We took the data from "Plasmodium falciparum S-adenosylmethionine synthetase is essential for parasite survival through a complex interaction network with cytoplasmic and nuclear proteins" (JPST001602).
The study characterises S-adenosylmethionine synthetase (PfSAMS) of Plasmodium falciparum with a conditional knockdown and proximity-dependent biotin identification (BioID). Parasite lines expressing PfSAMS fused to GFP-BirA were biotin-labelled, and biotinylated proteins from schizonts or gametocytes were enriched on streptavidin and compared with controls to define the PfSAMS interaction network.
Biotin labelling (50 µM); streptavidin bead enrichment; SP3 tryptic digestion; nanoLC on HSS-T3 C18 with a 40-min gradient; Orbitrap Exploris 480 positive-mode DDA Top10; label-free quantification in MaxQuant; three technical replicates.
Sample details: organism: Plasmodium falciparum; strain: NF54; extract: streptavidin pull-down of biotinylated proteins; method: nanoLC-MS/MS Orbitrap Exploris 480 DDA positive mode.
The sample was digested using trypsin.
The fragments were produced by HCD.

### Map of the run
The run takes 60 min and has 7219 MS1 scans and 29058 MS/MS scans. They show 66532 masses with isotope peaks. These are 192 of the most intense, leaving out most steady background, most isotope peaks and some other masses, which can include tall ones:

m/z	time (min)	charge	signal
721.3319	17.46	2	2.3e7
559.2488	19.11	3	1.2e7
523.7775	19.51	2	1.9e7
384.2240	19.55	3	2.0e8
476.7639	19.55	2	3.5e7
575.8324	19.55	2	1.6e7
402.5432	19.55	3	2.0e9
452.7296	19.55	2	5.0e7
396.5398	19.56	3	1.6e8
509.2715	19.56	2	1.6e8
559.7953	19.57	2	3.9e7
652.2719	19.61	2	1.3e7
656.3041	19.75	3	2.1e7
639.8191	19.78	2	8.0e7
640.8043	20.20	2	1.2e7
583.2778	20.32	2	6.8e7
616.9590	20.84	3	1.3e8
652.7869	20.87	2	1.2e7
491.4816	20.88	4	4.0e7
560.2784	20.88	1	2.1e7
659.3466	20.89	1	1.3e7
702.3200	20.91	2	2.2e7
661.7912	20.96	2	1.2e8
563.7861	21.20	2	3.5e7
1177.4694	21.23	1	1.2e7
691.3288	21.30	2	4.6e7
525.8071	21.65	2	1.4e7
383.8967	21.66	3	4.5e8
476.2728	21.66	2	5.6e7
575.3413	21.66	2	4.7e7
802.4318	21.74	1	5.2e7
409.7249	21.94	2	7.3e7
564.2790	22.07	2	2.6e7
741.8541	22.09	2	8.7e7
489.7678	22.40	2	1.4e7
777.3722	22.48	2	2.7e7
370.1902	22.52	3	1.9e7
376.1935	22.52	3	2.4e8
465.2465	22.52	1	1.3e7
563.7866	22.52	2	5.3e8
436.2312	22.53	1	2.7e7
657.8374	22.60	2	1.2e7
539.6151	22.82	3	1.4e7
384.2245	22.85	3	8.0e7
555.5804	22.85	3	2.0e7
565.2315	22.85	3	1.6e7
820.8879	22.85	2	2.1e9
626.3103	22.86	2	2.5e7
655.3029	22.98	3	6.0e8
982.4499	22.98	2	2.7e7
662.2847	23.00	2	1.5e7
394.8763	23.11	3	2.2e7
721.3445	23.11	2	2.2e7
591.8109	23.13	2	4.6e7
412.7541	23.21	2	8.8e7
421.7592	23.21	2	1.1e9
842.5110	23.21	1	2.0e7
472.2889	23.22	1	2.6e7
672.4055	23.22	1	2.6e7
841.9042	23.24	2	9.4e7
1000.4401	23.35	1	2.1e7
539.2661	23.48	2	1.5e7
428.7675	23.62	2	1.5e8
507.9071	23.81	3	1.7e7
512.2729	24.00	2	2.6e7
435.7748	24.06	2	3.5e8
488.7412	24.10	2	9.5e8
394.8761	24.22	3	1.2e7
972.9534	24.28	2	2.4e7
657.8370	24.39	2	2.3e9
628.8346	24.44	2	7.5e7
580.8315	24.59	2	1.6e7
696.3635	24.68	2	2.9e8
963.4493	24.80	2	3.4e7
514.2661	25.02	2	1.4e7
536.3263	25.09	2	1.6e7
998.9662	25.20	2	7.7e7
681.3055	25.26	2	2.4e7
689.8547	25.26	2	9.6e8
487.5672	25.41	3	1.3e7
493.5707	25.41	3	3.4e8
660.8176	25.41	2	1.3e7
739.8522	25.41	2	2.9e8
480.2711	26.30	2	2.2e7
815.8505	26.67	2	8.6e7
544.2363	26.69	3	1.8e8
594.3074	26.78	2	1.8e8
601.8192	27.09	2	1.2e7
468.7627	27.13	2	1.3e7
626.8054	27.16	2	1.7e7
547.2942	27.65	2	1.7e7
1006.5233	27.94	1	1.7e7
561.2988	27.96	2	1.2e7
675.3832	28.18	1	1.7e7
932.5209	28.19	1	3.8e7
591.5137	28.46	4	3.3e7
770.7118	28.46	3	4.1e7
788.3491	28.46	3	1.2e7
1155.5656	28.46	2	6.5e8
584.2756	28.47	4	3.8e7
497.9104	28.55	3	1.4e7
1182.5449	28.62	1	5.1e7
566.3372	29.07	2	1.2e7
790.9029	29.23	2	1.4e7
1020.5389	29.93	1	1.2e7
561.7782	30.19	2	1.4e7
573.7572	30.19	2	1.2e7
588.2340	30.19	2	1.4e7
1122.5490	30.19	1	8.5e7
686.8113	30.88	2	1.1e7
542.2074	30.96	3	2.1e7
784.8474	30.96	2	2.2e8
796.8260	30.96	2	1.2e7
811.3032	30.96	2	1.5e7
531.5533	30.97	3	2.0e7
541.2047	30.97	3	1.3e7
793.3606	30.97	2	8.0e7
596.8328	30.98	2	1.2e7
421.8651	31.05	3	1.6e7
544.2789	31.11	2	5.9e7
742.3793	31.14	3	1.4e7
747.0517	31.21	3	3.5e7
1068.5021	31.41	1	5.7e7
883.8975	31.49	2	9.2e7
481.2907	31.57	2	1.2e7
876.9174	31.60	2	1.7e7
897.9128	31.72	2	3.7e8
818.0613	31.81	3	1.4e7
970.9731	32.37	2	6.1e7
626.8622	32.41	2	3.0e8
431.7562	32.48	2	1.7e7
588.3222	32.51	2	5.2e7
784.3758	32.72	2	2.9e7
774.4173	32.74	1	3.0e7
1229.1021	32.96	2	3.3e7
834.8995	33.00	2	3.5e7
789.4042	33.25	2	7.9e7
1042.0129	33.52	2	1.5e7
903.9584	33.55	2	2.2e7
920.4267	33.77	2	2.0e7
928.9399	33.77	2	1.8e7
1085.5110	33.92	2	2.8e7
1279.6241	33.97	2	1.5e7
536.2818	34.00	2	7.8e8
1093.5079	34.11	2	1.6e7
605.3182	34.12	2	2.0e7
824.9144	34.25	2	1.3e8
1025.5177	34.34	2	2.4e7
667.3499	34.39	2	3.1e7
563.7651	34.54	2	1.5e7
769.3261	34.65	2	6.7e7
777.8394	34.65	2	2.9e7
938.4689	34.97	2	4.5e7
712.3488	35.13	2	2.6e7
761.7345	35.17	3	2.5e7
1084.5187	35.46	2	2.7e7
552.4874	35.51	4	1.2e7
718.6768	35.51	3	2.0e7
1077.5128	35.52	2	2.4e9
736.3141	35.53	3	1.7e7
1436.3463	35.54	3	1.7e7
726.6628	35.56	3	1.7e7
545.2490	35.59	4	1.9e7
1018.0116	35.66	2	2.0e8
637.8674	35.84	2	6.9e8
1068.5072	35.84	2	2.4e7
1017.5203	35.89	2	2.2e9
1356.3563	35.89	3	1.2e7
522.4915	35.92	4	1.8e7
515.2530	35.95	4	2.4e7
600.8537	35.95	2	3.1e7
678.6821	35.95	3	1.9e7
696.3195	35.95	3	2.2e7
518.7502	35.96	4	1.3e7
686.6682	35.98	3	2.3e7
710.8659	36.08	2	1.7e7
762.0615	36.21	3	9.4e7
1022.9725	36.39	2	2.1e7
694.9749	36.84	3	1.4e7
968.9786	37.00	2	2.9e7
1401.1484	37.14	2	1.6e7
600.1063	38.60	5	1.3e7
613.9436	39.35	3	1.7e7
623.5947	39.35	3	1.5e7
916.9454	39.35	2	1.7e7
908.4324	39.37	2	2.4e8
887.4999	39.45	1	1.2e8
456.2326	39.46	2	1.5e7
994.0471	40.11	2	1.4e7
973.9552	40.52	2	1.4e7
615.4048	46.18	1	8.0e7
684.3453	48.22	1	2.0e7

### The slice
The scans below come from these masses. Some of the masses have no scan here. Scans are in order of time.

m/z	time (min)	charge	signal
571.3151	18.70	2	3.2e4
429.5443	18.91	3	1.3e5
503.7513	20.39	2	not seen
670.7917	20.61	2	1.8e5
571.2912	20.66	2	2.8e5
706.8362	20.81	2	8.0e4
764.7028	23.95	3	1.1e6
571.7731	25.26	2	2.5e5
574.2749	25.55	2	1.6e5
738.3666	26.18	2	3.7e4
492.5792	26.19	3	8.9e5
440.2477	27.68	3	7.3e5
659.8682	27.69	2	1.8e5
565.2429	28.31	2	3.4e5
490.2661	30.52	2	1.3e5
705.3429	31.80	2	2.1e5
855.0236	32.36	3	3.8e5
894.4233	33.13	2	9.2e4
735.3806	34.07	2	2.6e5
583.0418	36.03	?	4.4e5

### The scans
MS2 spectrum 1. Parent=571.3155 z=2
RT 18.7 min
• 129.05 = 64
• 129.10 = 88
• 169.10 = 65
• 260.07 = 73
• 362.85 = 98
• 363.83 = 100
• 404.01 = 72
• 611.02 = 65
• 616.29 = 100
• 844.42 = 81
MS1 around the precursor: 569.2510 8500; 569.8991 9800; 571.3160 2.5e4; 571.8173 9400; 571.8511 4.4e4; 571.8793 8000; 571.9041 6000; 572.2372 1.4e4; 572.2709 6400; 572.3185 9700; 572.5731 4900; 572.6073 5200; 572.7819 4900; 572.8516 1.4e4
Annotated peaks:
m/z 616.29: y6
m/z 129.10: y1-H2O
m/z 169.10: b2-NH3
Possible sequences:
1. KGIGGIPADADK, probability 0.60
2. something else, probability 0.40

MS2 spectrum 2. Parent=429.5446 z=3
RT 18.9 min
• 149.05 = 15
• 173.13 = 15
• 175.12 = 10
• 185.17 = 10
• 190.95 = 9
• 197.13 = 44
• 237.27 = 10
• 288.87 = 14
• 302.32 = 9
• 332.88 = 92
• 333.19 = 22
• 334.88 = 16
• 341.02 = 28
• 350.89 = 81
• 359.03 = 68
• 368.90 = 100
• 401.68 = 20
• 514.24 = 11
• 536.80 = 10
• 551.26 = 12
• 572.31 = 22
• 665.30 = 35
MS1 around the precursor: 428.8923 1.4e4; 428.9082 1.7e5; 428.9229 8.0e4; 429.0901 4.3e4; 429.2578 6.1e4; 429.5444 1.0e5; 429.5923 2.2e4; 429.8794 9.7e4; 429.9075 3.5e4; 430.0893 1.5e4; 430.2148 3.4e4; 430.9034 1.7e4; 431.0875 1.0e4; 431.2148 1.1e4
Annotated peaks:
m/z 175.12: y1 +R
m/z 333.19: y3 +AS
m/z 551.26: y5 +SM
m/z 665.30: y6 +N
m/z 401.68: y7^2 +H
m/z 514.24: y9-NH3^2
Possible sequences:
1. EIEIHNSMASR, probability 0.50
2. ELEIHNSMASR, probability 0.50
The I/L forms fit the peaks equally well.

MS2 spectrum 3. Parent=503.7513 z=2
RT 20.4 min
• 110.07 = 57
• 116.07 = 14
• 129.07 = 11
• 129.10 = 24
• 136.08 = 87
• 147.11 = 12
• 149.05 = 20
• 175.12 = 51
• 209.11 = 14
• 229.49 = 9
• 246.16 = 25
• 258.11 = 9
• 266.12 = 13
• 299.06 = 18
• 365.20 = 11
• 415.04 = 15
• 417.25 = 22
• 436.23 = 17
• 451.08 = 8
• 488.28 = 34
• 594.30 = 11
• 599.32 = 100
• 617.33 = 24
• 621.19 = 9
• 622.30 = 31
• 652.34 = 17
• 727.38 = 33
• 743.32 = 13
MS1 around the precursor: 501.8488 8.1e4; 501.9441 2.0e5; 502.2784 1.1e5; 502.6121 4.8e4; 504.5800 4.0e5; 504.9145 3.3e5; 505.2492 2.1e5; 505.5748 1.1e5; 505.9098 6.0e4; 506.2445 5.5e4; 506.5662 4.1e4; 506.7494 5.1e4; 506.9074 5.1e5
Annotated peaks: -
Possible sequences: not identified

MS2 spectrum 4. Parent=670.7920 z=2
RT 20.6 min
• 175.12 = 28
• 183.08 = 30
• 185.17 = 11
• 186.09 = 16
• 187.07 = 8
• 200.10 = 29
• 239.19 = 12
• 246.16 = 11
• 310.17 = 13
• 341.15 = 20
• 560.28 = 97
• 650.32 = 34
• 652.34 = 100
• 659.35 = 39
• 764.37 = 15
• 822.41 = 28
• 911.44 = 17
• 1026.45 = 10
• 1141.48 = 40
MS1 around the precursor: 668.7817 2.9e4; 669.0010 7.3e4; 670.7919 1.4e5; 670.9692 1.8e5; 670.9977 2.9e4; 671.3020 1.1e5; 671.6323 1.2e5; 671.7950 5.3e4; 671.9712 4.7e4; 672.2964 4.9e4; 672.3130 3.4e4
Annotated peaks:
m/z 310.17: y2 +YK
m/z 650.32: y5 +PNE
m/z 764.37: y6 +N
m/z 911.44: y7 +F
m/z 1026.45: y8 +D
m/z 1141.48: y9 +D
m/z 200.10: b2 +AQ
m/z 183.08: b2-NH3
m/z 341.15: int(PNE)
Possible sequences:
1. AQDDFNPNEYK, probability 0.99

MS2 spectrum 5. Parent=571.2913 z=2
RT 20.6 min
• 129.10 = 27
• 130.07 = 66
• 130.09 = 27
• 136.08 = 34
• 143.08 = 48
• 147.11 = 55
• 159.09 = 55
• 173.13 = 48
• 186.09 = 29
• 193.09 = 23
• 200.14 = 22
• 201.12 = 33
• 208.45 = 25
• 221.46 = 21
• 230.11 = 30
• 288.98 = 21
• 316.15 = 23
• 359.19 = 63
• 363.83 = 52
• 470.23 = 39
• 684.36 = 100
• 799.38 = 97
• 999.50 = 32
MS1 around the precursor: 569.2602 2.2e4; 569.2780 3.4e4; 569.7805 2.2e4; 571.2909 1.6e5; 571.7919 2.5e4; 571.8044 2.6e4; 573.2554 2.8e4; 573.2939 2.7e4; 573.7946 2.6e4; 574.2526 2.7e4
Annotated peaks:
m/z 147.11: y1 +K
m/z 359.19: y3 +PD
m/z 684.36: y6 +PVE
m/z 799.38: y7 +D
m/z 999.50: y9 +SI
m/z 143.08: b2 +AA
m/z 230.11: b3 +S
m/z 129.10: y1-H2O
m/z 130.09: y1-NH3
m/z 470.23: y4-H2O
m/z 173.13: int(SI-CO)
m/z 201.12: int(SI)
m/z 316.15: int(SID)
Possible sequences:
1. AASIDPVEPDK, probability 0.99

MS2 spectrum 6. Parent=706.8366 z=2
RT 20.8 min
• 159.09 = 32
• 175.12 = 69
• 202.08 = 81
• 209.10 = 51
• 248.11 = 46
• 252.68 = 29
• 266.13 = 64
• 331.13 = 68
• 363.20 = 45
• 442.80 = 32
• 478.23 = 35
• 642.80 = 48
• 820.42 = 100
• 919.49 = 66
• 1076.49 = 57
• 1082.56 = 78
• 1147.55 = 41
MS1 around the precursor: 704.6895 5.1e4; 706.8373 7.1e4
Annotated peaks:
m/z 175.12: y1 +R
m/z 363.20: y3 +ST
m/z 478.23: y4 +N[Deamidated]
m/z 820.42: y7 +TQL
m/z 919.49: y8 +V
m/z 1082.56: y9 +Y
m/z 202.08: b2 +SN
m/z 331.13: b3 +E
Possible sequences:
1. SNEYVTQLN[Deamidated]STR, probability 0.98

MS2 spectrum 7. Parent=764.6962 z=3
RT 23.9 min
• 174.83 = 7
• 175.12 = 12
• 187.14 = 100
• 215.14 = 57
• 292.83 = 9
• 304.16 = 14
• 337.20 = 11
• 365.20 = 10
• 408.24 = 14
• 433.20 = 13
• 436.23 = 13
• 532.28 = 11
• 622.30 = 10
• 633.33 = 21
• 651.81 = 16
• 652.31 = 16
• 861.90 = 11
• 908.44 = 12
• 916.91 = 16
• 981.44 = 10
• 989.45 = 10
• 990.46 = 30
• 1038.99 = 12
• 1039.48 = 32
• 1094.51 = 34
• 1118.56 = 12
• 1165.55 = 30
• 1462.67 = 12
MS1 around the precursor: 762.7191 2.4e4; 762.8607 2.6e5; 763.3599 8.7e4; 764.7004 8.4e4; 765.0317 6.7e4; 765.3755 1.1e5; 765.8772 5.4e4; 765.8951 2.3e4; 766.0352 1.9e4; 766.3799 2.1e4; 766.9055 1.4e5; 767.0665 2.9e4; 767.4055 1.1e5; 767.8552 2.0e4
Annotated peaks:
m/z 175.12: y1 +R
m/z 304.16: y2 +E
m/z 433.20: y3 +E
m/z 532.28: y4 +V
m/z 633.33: y5 +T
m/z 990.46: y8 +DEL
m/z 1118.56: y9 +K
m/z 1462.67: y12 +N[Deamidated]ND
m/z 1039.48: y17^2
m/z 215.14: b2 +TL
m/z 651.81: b11^2
m/z 365.20: y6-NH3^2
m/z 916.91: y15-NH3^2
m/z 981.44: y16-NH3^2
m/z 187.14: a2
m/z 652.31: b11^2+i
Possible sequences:
1. TLVEQC[Carbamidomethyl]VN[Deamidated]NDKDELTVEER, probability 0.50
2. TLVEQC[Carbamidomethyl]VNN[Deamidated]DKDELTVEER, probability 0.40
The doubt is over which residue is modified.

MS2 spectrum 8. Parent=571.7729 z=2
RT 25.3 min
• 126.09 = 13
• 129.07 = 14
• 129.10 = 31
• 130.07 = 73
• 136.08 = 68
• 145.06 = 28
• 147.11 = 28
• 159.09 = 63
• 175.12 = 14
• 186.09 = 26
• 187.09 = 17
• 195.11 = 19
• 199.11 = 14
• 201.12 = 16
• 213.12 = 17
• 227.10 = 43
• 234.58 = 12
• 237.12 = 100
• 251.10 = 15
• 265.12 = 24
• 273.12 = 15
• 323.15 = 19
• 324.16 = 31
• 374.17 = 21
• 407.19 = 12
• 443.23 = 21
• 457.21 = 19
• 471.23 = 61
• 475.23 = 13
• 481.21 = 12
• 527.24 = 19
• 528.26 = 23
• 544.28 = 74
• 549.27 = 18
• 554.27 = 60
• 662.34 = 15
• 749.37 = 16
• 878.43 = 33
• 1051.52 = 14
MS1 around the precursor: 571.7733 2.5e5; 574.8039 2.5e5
Annotated peaks:
m/z 147.11: y1 +K
m/z 549.27: y4 +ESW
m/z 662.34: y5 +L
m/z 749.37: y6 +S
m/z 878.43: y7 +E
m/z 265.12: b2 +TY
m/z 129.10: y1-H2O
m/z 237.12: a2
m/z 136.08: imm(Y)
m/z 159.09: imm(W)
Possible sequences:
1. TYESLESWK, probability 0.98

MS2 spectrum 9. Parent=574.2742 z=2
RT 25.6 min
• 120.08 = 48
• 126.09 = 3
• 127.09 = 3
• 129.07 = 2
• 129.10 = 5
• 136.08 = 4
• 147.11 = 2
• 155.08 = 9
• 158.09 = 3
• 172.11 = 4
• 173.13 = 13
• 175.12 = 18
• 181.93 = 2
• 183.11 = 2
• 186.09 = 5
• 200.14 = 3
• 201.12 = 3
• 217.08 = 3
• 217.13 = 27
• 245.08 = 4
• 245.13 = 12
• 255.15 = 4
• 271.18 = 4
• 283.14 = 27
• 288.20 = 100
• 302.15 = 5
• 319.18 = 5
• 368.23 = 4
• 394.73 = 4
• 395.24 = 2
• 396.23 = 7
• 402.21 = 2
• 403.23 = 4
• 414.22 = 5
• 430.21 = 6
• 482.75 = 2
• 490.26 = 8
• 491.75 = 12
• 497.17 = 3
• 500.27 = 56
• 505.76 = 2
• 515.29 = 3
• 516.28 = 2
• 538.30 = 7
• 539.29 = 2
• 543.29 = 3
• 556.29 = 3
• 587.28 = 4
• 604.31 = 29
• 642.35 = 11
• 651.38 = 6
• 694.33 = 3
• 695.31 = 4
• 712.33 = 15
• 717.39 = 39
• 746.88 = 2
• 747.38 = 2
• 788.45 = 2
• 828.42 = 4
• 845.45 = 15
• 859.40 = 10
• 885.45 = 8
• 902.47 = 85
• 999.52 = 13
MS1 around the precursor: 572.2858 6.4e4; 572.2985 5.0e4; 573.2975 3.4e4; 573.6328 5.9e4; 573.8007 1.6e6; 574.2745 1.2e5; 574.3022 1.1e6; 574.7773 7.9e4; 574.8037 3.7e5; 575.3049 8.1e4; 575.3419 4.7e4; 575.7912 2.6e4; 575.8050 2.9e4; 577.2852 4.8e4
Annotated peaks:
m/z 175.12: y1 +R
m/z 288.20: y2 +I
m/z 538.30: y4 +YS
m/z 651.38: y5 +L
m/z 788.45: y6 +H
m/z 394.73: y6^2
m/z 245.08: b2 +DE
m/z 497.17: b4 +DH
m/z 158.09: y1-NH3
m/z 271.18: y2-NH3
m/z 885.45: y7-H2O
m/z 217.08: a2
m/z 136.08: imm(Y)
Possible sequences:
1. DEDHLYSIR, probability 0.99

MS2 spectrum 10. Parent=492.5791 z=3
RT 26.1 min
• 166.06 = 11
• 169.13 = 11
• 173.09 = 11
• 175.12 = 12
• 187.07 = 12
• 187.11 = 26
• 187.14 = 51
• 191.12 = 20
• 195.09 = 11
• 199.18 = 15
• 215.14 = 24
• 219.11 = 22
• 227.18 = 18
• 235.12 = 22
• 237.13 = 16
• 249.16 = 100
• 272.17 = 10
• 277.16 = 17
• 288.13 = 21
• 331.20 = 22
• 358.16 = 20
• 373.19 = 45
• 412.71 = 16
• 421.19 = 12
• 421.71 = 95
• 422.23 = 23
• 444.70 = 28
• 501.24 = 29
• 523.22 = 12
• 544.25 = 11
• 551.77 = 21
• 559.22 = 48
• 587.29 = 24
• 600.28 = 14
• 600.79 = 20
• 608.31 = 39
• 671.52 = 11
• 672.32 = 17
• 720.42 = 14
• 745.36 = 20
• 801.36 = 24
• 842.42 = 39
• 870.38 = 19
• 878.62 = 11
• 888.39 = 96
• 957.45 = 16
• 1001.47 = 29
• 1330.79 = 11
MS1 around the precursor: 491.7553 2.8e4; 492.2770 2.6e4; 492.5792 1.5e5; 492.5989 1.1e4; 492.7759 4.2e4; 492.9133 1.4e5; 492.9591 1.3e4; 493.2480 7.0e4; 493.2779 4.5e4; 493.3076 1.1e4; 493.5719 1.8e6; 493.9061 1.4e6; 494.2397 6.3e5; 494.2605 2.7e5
Annotated peaks:
m/z 422.23: y4
m/z 608.31: y6 +AD
m/z 745.36: y7 +H
m/z 373.19: y7^2
m/z 842.42: y8 +P
m/z 421.71: y8^2
m/z 957.45: y9 +D
m/z 600.28: y11^2 +LE
m/z 277.16: b2 +YL
m/z 412.71: y8-H2O^2
m/z 249.16: a2
m/z 358.16: int(LED)
Possible sequences:
1. YLLEDPHADAGFK, probability 0.99
Further peaks fit a co-eluting peptide: GTFATLSELHC[Carbamidomethyl]DK, 3+, precursor 493.57. Ions: y5 672.32, y6 801.36, y7 888.39, y8 1001.47

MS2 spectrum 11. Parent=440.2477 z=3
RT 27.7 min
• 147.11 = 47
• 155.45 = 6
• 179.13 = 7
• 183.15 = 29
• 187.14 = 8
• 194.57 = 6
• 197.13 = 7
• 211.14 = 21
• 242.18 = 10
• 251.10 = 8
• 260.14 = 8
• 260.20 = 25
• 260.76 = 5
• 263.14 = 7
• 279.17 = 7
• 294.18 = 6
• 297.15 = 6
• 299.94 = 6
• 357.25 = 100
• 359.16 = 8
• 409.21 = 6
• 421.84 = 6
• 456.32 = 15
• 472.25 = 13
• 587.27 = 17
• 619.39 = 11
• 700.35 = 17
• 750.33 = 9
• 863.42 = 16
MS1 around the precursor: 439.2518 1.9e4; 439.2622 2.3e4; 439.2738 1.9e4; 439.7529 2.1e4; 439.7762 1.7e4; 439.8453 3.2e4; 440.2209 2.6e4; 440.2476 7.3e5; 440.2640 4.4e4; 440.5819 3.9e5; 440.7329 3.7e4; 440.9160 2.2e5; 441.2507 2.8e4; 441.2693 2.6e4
Annotated peaks:
m/z 147.11: y1 +K
m/z 260.20: y2 +L
m/z 357.25: y3 +P
m/z 179.13: y3^2
m/z 456.32: y4 +V
m/z 619.39: y5 +Y
m/z 242.18: b2 +IK
m/z 472.25: b4 +DD
m/z 700.35: b6 +LD
m/z 863.42: b7 +Y
m/z 183.15: int(PL-CO)
m/z 197.13: int(VP)
m/z 211.14: int(PL)
m/z 263.14: int(YV)
m/z 359.16: int(KDD)
Possible sequences:
1. IKDDLDYVPLK, probability 0.99

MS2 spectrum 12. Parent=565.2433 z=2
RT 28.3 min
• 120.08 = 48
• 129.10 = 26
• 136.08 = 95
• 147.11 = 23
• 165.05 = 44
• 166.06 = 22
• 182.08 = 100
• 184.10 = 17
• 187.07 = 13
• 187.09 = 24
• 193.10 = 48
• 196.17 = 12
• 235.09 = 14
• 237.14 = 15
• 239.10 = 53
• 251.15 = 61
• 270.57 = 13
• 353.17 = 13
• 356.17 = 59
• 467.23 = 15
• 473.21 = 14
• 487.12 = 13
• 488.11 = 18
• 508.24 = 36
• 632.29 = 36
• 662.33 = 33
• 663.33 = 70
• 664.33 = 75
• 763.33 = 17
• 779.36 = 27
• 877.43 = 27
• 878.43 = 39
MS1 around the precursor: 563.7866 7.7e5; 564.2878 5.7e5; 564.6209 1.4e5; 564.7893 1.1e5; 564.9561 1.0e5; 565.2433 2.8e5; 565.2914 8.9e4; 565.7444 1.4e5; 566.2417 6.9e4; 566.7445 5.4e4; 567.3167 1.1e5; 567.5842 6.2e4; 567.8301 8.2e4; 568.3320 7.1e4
Annotated peaks:
m/z 182.08: y1 +Y
m/z 239.10: y2 +G
m/z 356.17: b3 +FAH
m/z 632.29: b5 +FE
m/z 763.33: b6 +M
m/z 120.08: imm(F)
m/z 136.08: imm(Y)
Possible sequences:
1. FAHFEMQGY, probability 0.99

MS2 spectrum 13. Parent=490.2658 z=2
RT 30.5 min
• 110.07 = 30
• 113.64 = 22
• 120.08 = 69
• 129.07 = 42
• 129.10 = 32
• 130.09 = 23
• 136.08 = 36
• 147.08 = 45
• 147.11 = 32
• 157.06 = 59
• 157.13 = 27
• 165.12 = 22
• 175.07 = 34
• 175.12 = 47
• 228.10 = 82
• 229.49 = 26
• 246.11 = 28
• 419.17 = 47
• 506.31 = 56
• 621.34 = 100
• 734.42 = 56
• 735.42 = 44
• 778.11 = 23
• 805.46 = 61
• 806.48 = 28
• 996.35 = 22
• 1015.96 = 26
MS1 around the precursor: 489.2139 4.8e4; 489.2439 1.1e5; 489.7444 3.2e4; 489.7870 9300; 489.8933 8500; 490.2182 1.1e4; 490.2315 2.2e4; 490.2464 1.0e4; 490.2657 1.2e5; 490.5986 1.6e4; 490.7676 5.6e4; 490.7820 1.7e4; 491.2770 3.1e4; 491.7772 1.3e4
Annotated peaks:
m/z 175.12: y1 +R
m/z 506.31: y4 +FIA
m/z 621.34: y5 +D
m/z 734.42: y6 +L
m/z 805.46: y7 +A
m/z 175.07: b2 +SS
m/z 246.11: b3 +A
m/z 157.06: b2-H2O
m/z 228.10: b3-H2O
m/z 147.08: a2
m/z 120.08: imm(F)
Possible sequences:
1. SSALDFIAR, probability 0.99

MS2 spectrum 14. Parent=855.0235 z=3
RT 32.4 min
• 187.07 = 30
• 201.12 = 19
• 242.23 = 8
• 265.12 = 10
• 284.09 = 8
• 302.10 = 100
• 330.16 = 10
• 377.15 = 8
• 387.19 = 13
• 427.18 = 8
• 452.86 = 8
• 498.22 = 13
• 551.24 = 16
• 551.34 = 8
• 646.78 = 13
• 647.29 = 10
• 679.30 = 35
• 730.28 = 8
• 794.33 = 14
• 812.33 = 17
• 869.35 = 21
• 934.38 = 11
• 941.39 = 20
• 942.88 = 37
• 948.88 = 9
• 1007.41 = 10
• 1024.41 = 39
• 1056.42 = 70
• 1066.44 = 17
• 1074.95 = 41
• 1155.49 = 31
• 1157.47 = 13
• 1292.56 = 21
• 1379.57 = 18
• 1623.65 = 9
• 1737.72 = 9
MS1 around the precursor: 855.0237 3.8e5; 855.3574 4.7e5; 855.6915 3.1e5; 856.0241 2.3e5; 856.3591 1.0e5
Annotated peaks:
m/z 551.24: y4
m/z 794.33: y6 +DQ
m/z 941.39: y7 +F
m/z 1056.42: y8 +D
m/z 1155.49: y9 +V
m/z 1292.56: y10 +H
m/z 646.78: y10^2
m/z 1379.57: y11 +S
m/z 1623.65: y13 +DE
m/z 812.33: y13^2
m/z 1737.72: y14 +N
m/z 869.35: y14^2
m/z 1024.41: y16^2 +YF
m/z 1074.95: y17^2 +T
m/z 187.07: b2 +AD
m/z 302.10: b3 +D
m/z 679.30: b6 +LTY
m/z 942.88: b16^2
m/z 1066.44: y17-NH3^2
m/z 284.09: b3-H2O
m/z 498.22: b5-H2O
m/z 934.38: b16-NH3^2
m/z 265.12: int(TY)
m/z 330.16: int(DLT)
Possible sequences:
1. ADDLTYFNDESHVDFDQMNMR, probability 0.99

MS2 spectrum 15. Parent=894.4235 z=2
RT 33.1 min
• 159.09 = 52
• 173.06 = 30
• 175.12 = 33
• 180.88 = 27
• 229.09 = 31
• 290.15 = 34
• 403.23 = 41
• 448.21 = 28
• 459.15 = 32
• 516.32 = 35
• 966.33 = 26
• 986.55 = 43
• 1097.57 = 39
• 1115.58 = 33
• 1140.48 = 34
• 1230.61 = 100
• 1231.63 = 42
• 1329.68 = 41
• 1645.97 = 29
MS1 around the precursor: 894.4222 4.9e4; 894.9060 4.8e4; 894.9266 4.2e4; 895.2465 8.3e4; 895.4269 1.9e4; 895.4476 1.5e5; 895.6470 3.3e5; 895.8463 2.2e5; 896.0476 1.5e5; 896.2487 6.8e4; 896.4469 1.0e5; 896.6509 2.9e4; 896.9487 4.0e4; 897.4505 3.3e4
Annotated peaks:
m/z 175.12: y1 +R
m/z 290.15: y2 +D
m/z 403.23: y3 +I
m/z 516.32: y4 +I
m/z 986.55: y8
m/z 1115.58: y9 +E
m/z 1230.61: y10 +D
m/z 1329.68: y11 +V
m/z 229.09: b2 +NN
m/z 459.15: b4 +DD
m/z 1097.57: y9-H2O
Possible sequences:
1. NNDDVDEDELLIIDR, probability 0.99

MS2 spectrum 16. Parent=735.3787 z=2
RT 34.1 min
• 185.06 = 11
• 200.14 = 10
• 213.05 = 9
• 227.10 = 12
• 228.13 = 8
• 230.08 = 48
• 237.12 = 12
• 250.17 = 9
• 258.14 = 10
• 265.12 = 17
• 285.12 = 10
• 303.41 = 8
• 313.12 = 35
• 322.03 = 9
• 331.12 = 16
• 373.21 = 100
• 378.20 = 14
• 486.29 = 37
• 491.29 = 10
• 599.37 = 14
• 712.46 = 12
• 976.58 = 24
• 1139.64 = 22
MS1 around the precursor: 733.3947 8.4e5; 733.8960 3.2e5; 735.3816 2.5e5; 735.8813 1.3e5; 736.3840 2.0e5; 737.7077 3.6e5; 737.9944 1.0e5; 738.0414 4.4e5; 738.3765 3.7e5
Annotated peaks:
m/z 373.21: y3 +PEK
m/z 486.29: y4 +L
m/z 599.37: y5 +I
m/z 712.46: y6 +L
m/z 976.58: y8 +TY
m/z 1139.64: y9 +Y
m/z 230.08: b2 +DN
m/z 331.12: b3 +T
m/z 258.14: y2-H2O
m/z 213.05: b2-NH3
m/z 313.12: b3-H2O
m/z 227.10: int(PE)
m/z 237.12: int(TY-CO)
m/z 265.12: int(TY)
m/z 378.20: int(TYL)
m/z 491.29: int(TYLI)
Possible sequences:
1. DNTYTYLILPEK, probability 0.99

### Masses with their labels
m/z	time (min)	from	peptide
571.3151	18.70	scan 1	KGIGGIPADADK (uncertain)
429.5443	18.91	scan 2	EIEIHNSMASR (I or L uncertain)
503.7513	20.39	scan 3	unlabelled
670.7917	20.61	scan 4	AQDDFNPNEYK
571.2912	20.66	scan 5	AASIDPVEPDK
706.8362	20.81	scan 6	SNEYVTQLN[Deamidated]STR
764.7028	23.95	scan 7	TLVEQC[Carbamidomethyl]VN[Deamidated]NDKDELTVEER (site uncertain)
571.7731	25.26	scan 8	TYESLESWK
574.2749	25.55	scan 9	DEDHLYSIR
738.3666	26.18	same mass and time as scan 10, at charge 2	YLLEDPHADAGFK
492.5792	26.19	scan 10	YLLEDPHADAGFK
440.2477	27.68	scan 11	IKDDLDYVPLK
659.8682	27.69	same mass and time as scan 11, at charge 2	IKDDLDYVPLK
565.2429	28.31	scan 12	FAHFEMQGY
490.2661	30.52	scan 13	SSALDFIAR
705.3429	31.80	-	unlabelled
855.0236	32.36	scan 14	ADDLTYFNDESHVDFDQMNMR
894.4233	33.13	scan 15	NNDDVDEDELLIIDR
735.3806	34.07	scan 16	DNTYTYLILPEK
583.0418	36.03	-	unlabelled